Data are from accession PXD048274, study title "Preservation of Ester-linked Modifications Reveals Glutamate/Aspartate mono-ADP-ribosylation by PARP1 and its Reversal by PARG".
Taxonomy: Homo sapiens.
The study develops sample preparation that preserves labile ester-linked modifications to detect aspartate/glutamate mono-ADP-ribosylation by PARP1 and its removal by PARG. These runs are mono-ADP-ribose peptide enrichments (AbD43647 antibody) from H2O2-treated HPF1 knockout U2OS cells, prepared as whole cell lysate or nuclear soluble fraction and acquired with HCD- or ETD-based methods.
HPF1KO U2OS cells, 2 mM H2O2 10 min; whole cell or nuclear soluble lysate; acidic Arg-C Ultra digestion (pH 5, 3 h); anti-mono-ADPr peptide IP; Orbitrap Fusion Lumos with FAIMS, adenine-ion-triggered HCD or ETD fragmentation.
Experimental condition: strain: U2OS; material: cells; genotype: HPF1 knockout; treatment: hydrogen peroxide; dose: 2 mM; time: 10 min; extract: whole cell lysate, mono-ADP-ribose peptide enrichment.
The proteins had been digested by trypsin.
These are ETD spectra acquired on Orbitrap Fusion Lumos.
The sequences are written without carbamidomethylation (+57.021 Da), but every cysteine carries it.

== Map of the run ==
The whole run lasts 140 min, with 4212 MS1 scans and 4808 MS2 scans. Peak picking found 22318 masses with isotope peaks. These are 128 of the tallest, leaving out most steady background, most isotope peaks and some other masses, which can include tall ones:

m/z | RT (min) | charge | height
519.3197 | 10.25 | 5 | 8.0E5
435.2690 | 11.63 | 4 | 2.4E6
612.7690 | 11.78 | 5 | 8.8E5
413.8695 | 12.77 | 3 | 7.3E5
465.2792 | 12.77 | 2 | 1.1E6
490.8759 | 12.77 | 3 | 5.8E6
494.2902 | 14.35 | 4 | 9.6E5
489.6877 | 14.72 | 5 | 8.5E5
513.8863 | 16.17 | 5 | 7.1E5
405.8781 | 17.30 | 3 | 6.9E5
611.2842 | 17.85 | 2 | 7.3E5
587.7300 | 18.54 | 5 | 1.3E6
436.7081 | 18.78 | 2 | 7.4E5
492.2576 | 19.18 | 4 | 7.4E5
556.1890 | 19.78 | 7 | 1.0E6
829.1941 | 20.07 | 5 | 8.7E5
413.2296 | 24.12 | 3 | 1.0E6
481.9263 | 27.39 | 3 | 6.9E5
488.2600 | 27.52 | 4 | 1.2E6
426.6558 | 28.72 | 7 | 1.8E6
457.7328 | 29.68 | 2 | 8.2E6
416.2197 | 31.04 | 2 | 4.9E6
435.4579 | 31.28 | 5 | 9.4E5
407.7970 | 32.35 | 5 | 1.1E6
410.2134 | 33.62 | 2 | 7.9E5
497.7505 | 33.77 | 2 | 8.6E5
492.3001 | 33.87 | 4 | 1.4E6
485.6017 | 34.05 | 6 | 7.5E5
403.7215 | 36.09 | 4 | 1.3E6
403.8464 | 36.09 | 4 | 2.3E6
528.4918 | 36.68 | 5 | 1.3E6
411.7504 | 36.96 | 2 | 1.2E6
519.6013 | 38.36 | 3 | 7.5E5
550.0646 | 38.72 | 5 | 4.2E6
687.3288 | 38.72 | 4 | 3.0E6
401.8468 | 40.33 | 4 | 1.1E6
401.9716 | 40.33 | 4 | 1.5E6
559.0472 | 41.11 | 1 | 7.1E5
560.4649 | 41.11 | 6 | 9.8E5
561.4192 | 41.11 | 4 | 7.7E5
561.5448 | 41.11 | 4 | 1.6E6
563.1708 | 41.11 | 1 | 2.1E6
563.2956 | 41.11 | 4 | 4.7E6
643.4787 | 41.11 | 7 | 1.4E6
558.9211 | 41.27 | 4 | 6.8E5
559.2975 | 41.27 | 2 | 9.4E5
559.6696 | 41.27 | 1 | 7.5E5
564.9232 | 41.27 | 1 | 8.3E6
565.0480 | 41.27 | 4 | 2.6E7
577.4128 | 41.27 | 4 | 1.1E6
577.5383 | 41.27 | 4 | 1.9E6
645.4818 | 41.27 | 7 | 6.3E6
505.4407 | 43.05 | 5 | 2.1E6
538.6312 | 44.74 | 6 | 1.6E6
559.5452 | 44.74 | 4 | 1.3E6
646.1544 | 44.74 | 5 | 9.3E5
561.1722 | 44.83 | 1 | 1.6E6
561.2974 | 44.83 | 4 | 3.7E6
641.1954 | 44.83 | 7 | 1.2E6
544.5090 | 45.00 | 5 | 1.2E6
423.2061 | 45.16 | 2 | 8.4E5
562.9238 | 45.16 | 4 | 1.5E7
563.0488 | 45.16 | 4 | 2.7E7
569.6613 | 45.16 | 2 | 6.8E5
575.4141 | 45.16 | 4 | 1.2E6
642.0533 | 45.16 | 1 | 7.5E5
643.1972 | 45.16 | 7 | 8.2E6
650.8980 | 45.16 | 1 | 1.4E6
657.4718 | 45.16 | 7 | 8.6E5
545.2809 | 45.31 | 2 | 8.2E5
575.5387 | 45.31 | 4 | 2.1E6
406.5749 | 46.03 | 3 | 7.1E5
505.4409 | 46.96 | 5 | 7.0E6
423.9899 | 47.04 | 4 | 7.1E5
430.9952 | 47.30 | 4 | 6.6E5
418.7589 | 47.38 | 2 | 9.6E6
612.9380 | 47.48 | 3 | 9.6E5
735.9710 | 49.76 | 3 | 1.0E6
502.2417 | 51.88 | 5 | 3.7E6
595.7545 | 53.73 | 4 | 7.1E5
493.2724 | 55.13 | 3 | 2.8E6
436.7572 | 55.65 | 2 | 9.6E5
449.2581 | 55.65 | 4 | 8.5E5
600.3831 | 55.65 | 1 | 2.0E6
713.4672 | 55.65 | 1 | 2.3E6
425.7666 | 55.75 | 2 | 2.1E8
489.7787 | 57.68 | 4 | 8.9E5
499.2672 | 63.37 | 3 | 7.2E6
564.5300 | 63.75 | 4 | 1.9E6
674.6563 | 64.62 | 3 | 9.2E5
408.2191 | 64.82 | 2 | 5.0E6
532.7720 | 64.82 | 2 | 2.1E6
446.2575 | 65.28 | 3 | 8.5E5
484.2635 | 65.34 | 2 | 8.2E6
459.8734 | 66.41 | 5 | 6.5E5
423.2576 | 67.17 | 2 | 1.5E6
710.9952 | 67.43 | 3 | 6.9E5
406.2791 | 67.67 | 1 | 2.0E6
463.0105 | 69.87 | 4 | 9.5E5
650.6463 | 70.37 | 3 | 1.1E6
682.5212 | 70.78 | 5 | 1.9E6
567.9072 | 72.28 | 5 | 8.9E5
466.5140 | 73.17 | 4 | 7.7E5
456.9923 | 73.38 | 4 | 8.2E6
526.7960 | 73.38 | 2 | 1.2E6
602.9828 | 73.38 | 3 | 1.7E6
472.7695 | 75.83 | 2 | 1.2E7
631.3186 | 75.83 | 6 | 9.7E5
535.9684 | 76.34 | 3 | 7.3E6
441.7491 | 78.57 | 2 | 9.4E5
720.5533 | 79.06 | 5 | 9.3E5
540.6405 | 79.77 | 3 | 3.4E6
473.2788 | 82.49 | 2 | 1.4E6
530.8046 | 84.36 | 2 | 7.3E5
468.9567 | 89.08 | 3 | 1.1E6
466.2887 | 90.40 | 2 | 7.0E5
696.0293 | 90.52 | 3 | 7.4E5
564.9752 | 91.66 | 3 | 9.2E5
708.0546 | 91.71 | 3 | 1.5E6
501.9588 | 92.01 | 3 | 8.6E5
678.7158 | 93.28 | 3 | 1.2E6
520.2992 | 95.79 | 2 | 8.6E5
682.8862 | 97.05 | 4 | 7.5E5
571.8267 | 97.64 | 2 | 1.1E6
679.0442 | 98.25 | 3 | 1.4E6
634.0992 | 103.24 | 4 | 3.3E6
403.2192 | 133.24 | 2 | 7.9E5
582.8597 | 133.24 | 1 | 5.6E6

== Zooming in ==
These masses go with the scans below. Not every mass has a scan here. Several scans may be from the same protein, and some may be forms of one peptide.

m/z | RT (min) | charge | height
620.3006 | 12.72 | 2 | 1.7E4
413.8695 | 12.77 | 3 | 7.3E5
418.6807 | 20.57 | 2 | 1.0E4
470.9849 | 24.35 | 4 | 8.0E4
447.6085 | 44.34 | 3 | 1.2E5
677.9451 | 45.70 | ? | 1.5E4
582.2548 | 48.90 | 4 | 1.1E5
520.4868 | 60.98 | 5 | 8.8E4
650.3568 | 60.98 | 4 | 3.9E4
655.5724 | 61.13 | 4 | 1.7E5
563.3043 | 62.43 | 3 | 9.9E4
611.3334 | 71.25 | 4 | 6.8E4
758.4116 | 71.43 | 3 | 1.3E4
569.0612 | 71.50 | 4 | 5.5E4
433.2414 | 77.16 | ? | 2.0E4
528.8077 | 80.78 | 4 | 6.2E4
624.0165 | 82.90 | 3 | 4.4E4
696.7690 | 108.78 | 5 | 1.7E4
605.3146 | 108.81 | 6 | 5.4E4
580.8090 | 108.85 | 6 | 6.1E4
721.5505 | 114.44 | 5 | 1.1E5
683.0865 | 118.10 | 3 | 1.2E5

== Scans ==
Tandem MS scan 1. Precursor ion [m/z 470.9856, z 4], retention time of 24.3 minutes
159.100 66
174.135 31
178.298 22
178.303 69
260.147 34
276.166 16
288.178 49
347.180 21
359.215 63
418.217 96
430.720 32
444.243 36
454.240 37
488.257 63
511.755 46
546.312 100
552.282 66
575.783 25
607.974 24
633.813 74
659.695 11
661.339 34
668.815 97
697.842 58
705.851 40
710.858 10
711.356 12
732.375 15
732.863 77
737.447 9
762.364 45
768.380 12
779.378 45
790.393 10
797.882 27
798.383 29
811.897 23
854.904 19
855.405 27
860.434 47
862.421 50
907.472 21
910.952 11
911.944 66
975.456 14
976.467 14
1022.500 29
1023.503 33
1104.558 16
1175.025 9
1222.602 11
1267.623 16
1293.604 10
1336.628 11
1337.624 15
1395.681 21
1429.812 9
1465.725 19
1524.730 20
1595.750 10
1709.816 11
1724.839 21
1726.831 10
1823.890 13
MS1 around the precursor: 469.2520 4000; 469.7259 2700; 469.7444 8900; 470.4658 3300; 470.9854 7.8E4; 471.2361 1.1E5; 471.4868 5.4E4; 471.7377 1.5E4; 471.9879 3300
Candidate sequences: {"RNAEQYKDQADKASTR": 0.99}
From: Myosin-9 (MYH9, P35579)
Interpreted peaks:
  159.100 z1
  174.135 c1
  260.147 z2
  276.166 y2
  288.178 c2
  347.180 z3
  359.215 c3
  418.217 z4
  430.720 z8(2+)
  454.240 c7(2+)
  488.257 c4
  511.755 c8(2+)
  546.312 z5
  552.282 z10(2+)
  575.783 c9(2+)
  633.813 z11(2+)
  661.339 z6
  668.815 c11(2+)
  697.842 z12(2+)
  732.375 z7
  732.863 c12(2+)
  762.364 z13(2+)
  768.380 c13(2+)
  779.378 c6
  797.882 z14(2+)
  798.383 z14(2+) M+1
  811.897 c14(2+)
  854.904 z15(2+)
  855.405 z15(2+) M+1
  860.434 z8
  862.421 c15(2+)
  907.472 c7
  975.456 z9
  976.467 z9+H
  1022.500 c8
  1023.503 c8 M+1
  1104.558 z10+H
  1267.623 z11+H
  1336.628 c11
  1337.624 c11 M+1
  1395.681 z12+H
  1524.730 z13+H
  1709.816 z15+H

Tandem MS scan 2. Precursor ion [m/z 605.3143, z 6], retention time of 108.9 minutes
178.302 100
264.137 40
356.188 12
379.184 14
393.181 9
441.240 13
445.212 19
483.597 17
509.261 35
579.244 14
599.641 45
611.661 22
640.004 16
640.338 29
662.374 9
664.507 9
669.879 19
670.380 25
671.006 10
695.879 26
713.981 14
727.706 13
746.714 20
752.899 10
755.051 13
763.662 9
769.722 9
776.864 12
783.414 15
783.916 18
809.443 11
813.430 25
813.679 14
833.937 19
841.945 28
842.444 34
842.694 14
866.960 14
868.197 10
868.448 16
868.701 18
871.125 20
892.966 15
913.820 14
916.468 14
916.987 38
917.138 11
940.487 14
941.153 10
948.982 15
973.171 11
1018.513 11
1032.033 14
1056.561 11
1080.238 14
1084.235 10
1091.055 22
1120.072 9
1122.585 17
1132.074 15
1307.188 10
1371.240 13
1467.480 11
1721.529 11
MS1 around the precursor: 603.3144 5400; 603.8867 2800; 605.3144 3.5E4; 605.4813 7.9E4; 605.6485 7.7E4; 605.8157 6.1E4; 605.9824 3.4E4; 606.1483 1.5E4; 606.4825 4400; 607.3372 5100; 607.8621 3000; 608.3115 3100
Candidate sequences: {"M[+15.9949]VEADRPGKLFIGGLNTETNEKALEAVFGKYGR": 0.99}
From: RNA-binding motif protein, X chromosome (RBMX, P38159)
Interpreted peaks:
  264.137 c2
  356.188 z6(2+)
  379.184 z3
  393.181 c3
  441.240 z8(2+)
  445.212 c8(2+)
  509.261 c9(2+)
  579.244 c5
  611.661 c17(3+)
  671.006 z18(3+)
  695.879 c12(2+)
  727.706 z20(3+)
  746.714 z21(3+)
  752.899 c14(2+)
  783.414 z14(2+)
  783.916 z14(2+) M+1
  809.443 c15(2+)
  833.937 z15(2+)
  871.125 z24(3+)
  913.820 z25(3+)
  916.468 c25(3+)
  916.987 c17(2+)
  948.982 z17(2+)
  973.171 c27(3+)
  1032.033 c19(2+)
  1091.055 z20(2+)

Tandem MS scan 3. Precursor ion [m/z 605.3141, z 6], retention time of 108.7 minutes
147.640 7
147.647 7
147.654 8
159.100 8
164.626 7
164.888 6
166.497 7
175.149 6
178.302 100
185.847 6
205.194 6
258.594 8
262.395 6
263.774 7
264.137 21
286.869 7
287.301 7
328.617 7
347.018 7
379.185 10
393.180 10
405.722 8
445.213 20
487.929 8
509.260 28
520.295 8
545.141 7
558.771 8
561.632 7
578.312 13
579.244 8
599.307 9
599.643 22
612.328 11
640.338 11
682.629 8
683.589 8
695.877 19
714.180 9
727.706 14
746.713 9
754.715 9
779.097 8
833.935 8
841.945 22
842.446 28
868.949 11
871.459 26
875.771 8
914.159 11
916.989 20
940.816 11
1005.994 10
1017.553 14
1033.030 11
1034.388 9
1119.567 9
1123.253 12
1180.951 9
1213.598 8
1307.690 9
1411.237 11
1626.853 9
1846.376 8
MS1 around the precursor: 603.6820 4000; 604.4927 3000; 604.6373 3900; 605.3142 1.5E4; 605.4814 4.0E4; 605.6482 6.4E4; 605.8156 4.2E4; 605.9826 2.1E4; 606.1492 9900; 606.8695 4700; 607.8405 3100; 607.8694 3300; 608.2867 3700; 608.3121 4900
The same precursor as scan 2 and at about the same time. Shared peaks include that scan's c8(2+), c9(2+), c12(2+), c17(2+), z3, z15(2+), z20(3+) and z21(3+).
Candidate sequences: {"M[+15.9949]VEADRPGKLFIGGLNTETNEKALEAVFGKYGR": 0.90}
From: RNA-binding motif protein, X chromosome (RBMX, P38159)
Interpreted peaks:
  159.100 z1
  264.137 c2
  379.185 z3
  393.180 c3
  405.722 z7(2+)
  445.213 c8(2+)
  509.260 c9(2+)
  579.244 c5
  599.307 z16(3+)
  695.877 c12(2+)
  727.706 z20(3+)
  746.713 z21(3+)
  833.935 z15(2+)
  916.989 c17(2+)
  1005.994 z18(2+)
  1119.567 z21(2+)

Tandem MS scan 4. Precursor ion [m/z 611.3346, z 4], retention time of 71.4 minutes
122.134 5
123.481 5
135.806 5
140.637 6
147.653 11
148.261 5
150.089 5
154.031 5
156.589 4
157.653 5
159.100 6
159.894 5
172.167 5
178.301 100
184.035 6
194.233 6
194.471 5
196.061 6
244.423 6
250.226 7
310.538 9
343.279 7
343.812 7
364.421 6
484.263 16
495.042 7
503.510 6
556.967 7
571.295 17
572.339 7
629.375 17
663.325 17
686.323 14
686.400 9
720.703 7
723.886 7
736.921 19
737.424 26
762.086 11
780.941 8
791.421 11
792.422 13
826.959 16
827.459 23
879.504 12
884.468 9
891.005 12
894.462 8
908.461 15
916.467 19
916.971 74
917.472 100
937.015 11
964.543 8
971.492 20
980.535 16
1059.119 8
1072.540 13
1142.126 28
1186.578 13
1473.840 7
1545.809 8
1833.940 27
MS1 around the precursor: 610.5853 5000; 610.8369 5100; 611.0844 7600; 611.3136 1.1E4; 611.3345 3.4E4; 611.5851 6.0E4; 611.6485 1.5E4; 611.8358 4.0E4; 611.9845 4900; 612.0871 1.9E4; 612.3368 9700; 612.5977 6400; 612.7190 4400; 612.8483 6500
Candidate sequences: {"SGAPWFKKPLKNTSVVDSEPVR": 0.99}
From: Nexilin (NEXN, Q0ZGT2)
Interpreted peaks:
  159.100 z1
  484.263 z4
  571.295 z5
  629.375 c11(2+)
  663.325 c6
  686.323 z6
  686.400 c12(2+)
  736.921 c13(2+)
  737.424 c13(2+) M+1
  791.421 c7
  826.959 z15(2+)
  827.459 z15(2+) M+1
  879.504 c16(2+)
  884.468 z8
  891.005 z16(2+)
  937.015 c17(2+)
  964.543 z17(2+)
  971.492 z9
  980.535 c18(2+)
  1072.540 z10
  1186.578 z11

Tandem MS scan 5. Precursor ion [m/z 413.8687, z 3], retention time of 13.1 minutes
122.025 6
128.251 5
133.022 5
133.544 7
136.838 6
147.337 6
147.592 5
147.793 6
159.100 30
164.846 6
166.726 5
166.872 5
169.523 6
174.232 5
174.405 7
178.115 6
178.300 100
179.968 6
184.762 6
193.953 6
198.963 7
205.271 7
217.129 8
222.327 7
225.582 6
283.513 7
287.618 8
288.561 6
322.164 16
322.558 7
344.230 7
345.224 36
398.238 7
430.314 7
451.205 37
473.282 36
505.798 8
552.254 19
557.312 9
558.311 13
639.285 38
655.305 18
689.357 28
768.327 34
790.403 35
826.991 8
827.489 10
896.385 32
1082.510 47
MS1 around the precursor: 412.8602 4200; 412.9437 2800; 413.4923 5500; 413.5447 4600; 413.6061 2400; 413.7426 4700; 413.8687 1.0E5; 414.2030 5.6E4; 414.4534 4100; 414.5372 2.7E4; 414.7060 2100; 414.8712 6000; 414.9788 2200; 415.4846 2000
Candidate sequences: {"QAKQESTEYR": 0.99}
From: Vimentin (VIM, P08670)
Interpreted peaks:
  159.100 z1
  217.129 c2
  322.164 z2
  345.224 c3
  451.205 z3
  473.282 c4
  552.254 z4
  639.285 z5
  655.305 y5
  689.357 c6
  768.327 z6
  790.403 c7
  896.385 z7
  1082.510 c9

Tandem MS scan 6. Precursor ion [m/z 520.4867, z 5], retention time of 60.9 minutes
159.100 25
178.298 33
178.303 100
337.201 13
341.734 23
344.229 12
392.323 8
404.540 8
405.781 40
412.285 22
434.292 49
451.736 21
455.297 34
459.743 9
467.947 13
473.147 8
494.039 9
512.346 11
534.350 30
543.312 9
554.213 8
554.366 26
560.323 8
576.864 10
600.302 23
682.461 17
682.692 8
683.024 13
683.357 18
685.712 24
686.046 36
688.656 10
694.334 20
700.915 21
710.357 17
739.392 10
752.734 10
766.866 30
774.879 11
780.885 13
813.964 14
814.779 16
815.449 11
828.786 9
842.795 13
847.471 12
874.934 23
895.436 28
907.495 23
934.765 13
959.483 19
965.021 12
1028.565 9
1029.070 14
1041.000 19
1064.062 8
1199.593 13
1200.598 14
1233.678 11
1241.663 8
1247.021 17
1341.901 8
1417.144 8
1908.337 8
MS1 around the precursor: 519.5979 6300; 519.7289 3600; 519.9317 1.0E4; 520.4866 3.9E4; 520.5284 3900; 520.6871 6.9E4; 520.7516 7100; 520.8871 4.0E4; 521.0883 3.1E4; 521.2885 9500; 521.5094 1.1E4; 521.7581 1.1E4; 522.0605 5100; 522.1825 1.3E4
Candidate sequences: {"TKPIPKKGTVEGFEPADNKCLLR": 0.99}
From: Signal recognition particle 14 kDa protein (SRP14, P37108)
Interpreted peaks:
  159.100 z1
  337.201 z5(2+)
  341.734 c6(2+)
  344.229 c3
  405.781 c7(2+)
  434.292 c8(2+)
  451.736 z7(2+)
  534.350 c10(2+)
  554.366 c5
  600.302 z10(2+)
  682.461 c6
  682.692 z18(3+)
  683.024 z18(3+) M+1
  683.357 z18(3+) M+2
  685.712 c19(3+)
  686.046 c19(3+) M+1
  700.915 c13(2+)
  752.734 z20(3+)
  766.866 z13(2+)
  813.964 c15(2+)
  895.436 z16(2+)
  959.483 z17(2+)
  1199.593 z10
  1200.598 z10+H

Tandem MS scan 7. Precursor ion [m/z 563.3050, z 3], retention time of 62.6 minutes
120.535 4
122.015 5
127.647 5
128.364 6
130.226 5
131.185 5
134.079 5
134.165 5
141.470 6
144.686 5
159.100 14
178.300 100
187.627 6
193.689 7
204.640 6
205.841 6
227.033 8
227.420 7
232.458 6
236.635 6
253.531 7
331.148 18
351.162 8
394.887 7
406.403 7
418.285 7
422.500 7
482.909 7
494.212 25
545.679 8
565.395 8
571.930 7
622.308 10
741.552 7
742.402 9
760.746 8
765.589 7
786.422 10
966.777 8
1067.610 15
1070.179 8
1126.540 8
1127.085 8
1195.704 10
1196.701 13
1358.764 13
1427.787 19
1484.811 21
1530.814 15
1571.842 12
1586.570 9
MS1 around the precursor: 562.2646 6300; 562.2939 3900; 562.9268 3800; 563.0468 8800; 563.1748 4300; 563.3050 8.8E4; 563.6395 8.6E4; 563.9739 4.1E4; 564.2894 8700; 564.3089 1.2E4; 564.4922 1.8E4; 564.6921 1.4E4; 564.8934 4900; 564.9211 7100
Candidate sequences: {"TSGSVYITLKKYDGR": 0.90}
From: Signal recognition particle 14 kDa protein (SRP14, P37108)
Interpreted peaks:
  159.100 z1
  331.148 z3
  494.212 z4
  622.308 z5
  742.402 z13(2+)
  1067.610 c10
  1195.704 c11
  1196.701 c11 M+1
  1358.764 c12
  1427.787 z12+H
  1484.811 z13+H
  1530.814 c14
  1571.842 z14+H

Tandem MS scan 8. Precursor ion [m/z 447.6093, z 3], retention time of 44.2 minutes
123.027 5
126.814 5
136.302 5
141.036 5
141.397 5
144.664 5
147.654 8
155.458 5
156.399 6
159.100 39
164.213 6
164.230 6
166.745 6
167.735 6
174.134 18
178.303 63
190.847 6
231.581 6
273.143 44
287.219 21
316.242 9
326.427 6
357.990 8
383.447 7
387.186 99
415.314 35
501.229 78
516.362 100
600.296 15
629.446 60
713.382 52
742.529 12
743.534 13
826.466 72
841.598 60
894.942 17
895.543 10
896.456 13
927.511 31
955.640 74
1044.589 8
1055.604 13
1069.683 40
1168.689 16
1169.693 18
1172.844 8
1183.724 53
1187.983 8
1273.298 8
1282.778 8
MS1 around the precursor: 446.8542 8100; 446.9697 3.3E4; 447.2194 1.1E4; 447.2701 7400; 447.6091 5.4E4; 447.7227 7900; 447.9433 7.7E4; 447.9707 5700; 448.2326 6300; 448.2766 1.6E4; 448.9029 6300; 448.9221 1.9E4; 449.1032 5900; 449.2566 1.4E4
Candidate sequences: {"RLKTLLVNNNR": 0.99}
From: U2 small nuclear ribonucleoprotein A' (SNRPA1, P09661)
Interpreted peaks:
  159.100 z1
  174.134 c1
  273.143 z2
  287.219 c2
  387.186 z3
  415.314 c3
  501.229 z4
  516.362 c4
  600.296 z5
  629.446 c5
  713.382 z6
  742.529 c6
  826.466 z7
  841.598 c7
  927.511 z8
  955.640 c8
  1055.604 z9
  1069.683 c9
  1168.689 z10
  1169.693 z10+H
  1183.724 c10

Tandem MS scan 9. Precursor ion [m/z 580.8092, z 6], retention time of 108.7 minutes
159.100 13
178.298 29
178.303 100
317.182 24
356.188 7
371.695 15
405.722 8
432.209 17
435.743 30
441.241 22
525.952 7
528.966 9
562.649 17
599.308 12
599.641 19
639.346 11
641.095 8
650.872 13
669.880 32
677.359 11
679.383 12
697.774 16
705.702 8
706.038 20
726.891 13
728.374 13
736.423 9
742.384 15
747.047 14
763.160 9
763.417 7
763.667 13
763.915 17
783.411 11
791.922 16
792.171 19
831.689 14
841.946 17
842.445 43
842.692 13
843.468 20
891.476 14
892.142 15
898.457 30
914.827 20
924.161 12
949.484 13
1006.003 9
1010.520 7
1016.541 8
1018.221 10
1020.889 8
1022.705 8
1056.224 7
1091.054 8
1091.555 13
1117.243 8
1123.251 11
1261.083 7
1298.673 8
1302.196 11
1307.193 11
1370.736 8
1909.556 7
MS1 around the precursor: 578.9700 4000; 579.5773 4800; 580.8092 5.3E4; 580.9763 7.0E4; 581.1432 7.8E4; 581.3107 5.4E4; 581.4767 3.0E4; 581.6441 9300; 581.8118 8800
Compared with scan 3, the neutral mass is about 147.03 Da lighter. Shared peaks include scan 3's z1, z7(2+), z16(3+) and z18(2+). Moved by the same mass, divided by the ion's charge: scan 3's c5 to 432.209 (c4 here), c8(2+) to 371.695 (c7(2+) here), c9(2+) to 435.743 (c8(2+) here), c17(2+) to 843.468 (c16(2+) here).
Candidate sequences: {"VEADRPGKLFIGGLNTETNEKALEAVFGKYGR": 0.99}
From: RNA-binding motif protein, X chromosome (RBMX, P38159)
Interpreted peaks:
  159.100 z1
  317.182 c3
  356.188 z6(2+)
  371.695 c7(2+)
  405.722 z7(2+)
  432.209 c4
  435.743 c8(2+)
  441.241 z8(2+)
  528.966 c15(3+)
  562.649 c16(3+)
  599.308 z16(3+)
  599.641 z16(3+) M+1
  639.346 c18(3+)
  650.872 c12(2+)
  677.359 c19(3+)
  679.383 c13(2+)
  742.384 c7
  783.411 z14(2+)
  843.468 c16(2+)
  898.457 z16(2+)
  924.161 c26(3+)
  1006.003 z18(2+)
  1010.520 z9
  1091.054 z20(2+)
  1091.555 z20(2+) M+1

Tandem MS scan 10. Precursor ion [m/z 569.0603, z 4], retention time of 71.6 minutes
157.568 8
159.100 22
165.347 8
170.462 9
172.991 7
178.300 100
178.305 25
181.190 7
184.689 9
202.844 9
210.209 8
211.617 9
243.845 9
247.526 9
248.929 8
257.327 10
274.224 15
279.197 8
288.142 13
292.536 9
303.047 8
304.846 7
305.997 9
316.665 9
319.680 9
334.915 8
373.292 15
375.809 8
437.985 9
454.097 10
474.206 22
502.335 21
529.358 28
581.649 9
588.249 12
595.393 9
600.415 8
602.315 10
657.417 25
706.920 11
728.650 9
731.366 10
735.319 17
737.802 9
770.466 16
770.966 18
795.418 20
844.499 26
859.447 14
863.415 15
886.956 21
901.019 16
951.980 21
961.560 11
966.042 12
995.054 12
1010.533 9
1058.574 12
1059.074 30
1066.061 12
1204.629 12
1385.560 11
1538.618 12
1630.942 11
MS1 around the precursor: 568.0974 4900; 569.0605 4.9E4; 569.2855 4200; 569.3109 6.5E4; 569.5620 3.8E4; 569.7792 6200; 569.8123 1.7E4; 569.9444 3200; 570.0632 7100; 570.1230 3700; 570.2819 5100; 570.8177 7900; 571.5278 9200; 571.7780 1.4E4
Candidate sequences: {"KKVEAQLQELQVKFNEGER": 0.99}
From: Myosin-9 (MYH9, P35579)
Interpreted peaks:
  159.100 z1
  274.224 c2
  288.142 z2
  373.292 c3
  474.206 z4
  502.335 c4
  588.249 z5
  602.315 z10(2+)
  735.319 z6
  770.466 c13(2+)
  770.966 c13(2+) M+1
  863.415 z7
  886.956 z15(2+)
  901.019 c15(2+)
  1058.574 c18(2+)
  1204.629 z10+H

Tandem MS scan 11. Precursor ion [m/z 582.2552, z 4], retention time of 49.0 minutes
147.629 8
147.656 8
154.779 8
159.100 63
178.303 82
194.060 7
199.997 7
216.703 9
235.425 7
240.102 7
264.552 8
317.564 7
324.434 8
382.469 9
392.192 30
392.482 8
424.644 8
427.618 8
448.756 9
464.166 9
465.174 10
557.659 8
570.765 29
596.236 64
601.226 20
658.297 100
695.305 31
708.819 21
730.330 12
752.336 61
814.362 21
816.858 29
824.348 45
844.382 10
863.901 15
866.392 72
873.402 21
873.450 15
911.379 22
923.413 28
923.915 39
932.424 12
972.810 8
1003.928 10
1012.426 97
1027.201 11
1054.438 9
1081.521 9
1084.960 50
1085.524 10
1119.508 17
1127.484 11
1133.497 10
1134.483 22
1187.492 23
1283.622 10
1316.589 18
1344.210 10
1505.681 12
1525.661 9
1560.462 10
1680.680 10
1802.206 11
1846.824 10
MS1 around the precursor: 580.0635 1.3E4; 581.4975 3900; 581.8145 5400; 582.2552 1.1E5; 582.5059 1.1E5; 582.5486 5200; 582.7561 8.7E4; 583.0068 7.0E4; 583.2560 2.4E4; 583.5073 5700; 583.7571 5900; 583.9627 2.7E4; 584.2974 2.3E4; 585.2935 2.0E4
Candidate sequences: none found

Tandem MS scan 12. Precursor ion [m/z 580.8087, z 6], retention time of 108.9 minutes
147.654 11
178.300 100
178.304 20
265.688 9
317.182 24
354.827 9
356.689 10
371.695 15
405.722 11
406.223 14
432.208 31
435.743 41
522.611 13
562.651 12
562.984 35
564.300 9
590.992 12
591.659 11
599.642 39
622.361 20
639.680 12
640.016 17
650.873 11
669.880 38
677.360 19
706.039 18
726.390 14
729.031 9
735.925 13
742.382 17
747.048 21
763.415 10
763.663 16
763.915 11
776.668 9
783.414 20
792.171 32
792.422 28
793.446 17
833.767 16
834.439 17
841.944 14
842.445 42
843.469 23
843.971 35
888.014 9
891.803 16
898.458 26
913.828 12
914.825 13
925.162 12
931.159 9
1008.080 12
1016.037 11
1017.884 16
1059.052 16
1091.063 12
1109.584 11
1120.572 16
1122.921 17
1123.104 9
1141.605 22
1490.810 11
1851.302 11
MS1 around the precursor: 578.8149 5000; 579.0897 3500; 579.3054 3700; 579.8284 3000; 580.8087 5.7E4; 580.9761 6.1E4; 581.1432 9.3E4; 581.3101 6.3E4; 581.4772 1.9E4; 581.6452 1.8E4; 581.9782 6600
The same precursor as scan 9 and at about the same time. Shared peaks include that scan's c12(2+), c16(2+), c16(3+), c19(3+), z7(2+), z14(2+), z16(2+) and z20(2+).
Candidate sequences: {"VEADRPGKLFIGGLNTETNEKALEAVFGKYGR": 0.90}
From: RNA-binding motif protein, X chromosome (RBMX, P38159)
Interpreted peaks:
  317.182 c3
  371.695 c7(2+)
  405.722 z7(2+)
  432.208 c4
  435.743 c8(2+)
  522.611 z14(3+)
  562.651 c16(3+)
  564.300 z5
  622.361 c11(2+)
  650.873 c12(2+)
  677.360 c19(3+)
  726.390 z13(2+)
  735.925 c14(2+)
  742.382 c7
  783.414 z14(2+)
  843.469 c16(2+)
  843.971 c16(2+) M+1
  898.458 z16(2+)
  913.828 z25(3+)
  1091.063 z20(2+)

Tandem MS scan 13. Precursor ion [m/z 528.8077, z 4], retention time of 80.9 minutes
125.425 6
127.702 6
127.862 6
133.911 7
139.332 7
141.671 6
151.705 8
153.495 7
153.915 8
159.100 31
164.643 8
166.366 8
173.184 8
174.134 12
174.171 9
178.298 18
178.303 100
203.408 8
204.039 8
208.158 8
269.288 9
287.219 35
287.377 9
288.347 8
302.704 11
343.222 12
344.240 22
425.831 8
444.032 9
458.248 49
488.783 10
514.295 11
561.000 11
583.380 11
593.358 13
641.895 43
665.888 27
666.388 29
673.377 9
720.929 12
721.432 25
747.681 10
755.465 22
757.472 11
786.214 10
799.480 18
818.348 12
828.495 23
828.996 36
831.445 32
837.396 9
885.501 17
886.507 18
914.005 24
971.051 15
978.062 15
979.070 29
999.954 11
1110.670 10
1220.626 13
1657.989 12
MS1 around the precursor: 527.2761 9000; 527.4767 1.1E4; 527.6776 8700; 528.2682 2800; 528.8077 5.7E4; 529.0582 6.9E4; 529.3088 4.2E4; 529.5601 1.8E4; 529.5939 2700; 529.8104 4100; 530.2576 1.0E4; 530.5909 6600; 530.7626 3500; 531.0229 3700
Candidate sequences: {"RIGVPSATEIIKASSKDAIR": 0.99}
From: Nucleolar RNA helicase 2 (DDX21, Q9NR30)
Interpreted peaks:
  159.100 z1
  174.134 c1
  287.219 c2
  343.222 z3
  344.240 c3
  458.248 z4
  593.358 z11(2+)
  641.895 c12(2+)
  673.377 z6
  720.929 c14(2+)
  799.480 c8
  828.495 c16(2+)
  828.996 c16(2+) M+1
  831.445 z8
  885.501 z17(2+)
  914.005 z18(2+)
  978.062 c19(2+)

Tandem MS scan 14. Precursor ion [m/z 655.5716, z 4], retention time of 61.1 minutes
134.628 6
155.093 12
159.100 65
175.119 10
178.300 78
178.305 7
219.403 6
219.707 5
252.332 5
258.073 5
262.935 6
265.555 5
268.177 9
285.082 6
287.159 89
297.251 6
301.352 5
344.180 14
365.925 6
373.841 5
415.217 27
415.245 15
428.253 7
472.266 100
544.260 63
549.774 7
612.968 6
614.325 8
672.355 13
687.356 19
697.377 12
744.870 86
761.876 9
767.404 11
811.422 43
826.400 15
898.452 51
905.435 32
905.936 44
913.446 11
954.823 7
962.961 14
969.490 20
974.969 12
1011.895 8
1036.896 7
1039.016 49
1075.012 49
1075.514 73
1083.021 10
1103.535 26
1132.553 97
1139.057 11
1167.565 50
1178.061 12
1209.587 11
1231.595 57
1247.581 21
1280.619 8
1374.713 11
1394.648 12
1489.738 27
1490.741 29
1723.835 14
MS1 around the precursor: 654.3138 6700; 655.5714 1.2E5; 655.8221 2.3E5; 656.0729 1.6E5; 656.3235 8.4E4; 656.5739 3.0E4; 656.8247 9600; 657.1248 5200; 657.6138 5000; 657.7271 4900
Candidate sequences: {"HLFGQPNSAYDFKTNNPKEAGQR": 0.99}
From: Structural maintenance of chromosomes protein 2 (SMC2, O95347)
Interpreted peaks:
  155.093 c1
  159.100 z1
  175.119 y1
  268.177 c2
  287.159 z2
  344.180 z3
  415.217 z4
  415.245 c3
  472.266 c4
  544.260 z5
  549.774 z10(2+)
  672.355 z6
  687.356 z12(2+)
  697.377 c6
  744.870 z13(2+)
  761.876 c13(2+)
  811.422 c7
  826.400 z14(2+)
  898.452 c8
  905.435 z16(2+)
  905.936 z16(2+) M+1
  969.490 c9
  974.969 c17(2+)
  1039.016 c18(2+)
  1075.012 z19(2+)
  1075.514 z19(2+) M+1
  1103.535 c19(2+)
  1132.553 c10
  1139.057 c20(2+)
  1167.565 c21(2+)
  1231.595 c22(2+)
  1247.581 c11
  1374.713 z12+H
  1394.648 c12
  1489.738 z13+H
  1490.741 z13+H M+1
  1723.835 z15+H

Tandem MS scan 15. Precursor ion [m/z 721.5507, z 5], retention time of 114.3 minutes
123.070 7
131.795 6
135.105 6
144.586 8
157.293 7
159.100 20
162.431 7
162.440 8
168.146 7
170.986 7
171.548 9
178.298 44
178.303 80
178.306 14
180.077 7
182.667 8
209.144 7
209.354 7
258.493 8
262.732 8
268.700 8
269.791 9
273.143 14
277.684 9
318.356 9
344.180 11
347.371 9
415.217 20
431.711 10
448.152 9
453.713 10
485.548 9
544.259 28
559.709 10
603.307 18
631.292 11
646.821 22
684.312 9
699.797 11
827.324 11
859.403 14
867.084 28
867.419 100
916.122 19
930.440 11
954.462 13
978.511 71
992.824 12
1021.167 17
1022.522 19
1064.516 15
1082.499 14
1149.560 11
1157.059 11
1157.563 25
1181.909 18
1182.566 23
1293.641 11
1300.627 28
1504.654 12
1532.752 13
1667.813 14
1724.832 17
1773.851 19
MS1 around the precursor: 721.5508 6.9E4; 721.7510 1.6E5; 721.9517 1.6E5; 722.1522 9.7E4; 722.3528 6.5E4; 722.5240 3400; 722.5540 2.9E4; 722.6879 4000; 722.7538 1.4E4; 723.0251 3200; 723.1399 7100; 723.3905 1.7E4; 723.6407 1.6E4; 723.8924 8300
Candidate sequences: {"QQYESVAAKNLQEAEEWYKSKFADLSEAANR": 0.90}
From: Vimentin (VIM, P08670)
Interpreted peaks:
  159.100 z1
  273.143 z2
  344.180 z3
  415.217 z4
  544.259 z5
  603.307 z11(2+)
  631.292 z6
  646.821 z12(2+)
  859.403 z8
  916.122 c23(3+)
  930.440 z9
  954.462 c24(3+)
  1021.167 c26(3+)
  1022.522 c9
  1149.560 c30(3+)
  1157.059 c19(2+)
  1157.563 c19(2+) M+1
  1293.641 z12+H

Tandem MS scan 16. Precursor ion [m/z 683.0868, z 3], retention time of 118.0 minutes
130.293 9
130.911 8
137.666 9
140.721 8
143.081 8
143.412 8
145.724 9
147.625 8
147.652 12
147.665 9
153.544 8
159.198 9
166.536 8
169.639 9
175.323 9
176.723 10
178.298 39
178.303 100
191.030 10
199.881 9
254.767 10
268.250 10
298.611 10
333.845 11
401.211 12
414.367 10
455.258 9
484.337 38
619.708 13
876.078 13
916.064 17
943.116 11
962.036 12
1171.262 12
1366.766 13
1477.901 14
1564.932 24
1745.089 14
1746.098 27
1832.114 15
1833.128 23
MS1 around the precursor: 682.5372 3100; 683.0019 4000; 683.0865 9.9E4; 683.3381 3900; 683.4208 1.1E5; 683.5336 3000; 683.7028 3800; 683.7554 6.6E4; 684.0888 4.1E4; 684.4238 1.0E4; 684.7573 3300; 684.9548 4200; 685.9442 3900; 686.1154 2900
Candidate sequences: {"SLSAIYLEKLKTISLVIR": 0.60, "anything else": 0.40}
From: Plectin (PLEC, Q15149), if the peptide is right
Interpreted peaks:
  484.337 z4
  916.064 z16(2+)
  1477.901 c13
  1564.932 c14
  1745.089 z15+H
  1746.098 z15+H M+1
  1832.114 z16+H
  1833.128 z16+H M+1

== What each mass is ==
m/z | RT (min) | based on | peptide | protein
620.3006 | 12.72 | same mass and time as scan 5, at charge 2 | QAKQESTEYR | VIM
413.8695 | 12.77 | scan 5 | QAKQESTEYR | VIM
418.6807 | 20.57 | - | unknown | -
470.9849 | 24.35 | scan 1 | RNAEQYKDQADKASTR | MYH9
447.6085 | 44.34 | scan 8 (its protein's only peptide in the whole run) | RLKTLLVNNNR | SNRPA1 (rests on one peptide)
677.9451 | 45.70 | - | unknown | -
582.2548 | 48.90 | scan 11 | unknown | -
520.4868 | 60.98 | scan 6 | TKPIPKKGTVEGFEPADNKCLLR | SRP14
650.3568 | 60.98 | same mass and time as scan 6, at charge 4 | TKPIPKKGTVEGFEPADNKCLLR | SRP14
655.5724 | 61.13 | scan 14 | HLFGQPNSAYDFKTNNPKEAGQR | SMC2
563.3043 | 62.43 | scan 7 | TSGSVYITLKKYDGR | SRP14
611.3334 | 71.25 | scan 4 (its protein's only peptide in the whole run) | SGAPWFKKPLKNTSVVDSEPVR | NEXN (rests on one peptide)
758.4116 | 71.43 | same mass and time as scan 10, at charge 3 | KKVEAQLQELQVKFNEGER | MYH9
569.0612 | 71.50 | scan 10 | KKVEAQLQELQVKFNEGER | MYH9
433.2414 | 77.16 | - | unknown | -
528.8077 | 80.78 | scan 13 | RIGVPSATEIIKASSKDAIR | DDX21
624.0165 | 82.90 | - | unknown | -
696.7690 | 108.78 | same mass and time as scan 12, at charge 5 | VEADRPGKLFIGGLNTETNEKALEAVFGKYGR | RBMX
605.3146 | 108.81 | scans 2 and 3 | M[+15.9949]VEADRPGKLFIGGLNTETNEKALEAVFGKYGR | RBMX
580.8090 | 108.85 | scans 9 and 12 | VEADRPGKLFIGGLNTETNEKALEAVFGKYGR | RBMX
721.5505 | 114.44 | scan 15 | QQYESVAAKNLQEAEEWYKSKFADLSEAANR | VIM
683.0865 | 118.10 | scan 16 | SLSAIYLEKLKTISLVIR (uncertain) | PLEC, if the peptide is right

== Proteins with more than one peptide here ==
- Scans 1 and 10: 2 peptides of Myosin-9 (MYH9, P35579). These scans cover residues 1248-1266 and 1856-1871 of its 1960 residues.
- Scans 2, 3, 9 and 12: 2 peptides of RNA-binding motif protein, X chromosome (RBMX, P38159). These scans cover residues 1-33 of its 391 residues.
- Scans 5 and 15: 2 peptides of Vimentin (VIM, P08670). These scans cover residues 274-304 and 311-320 of its 466 residues.
- Scans 6 and 7: 2 peptides of Signal recognition particle 14 kDa protein (SRP14, P37108). These scans cover residues 22-59 of its 136 residues.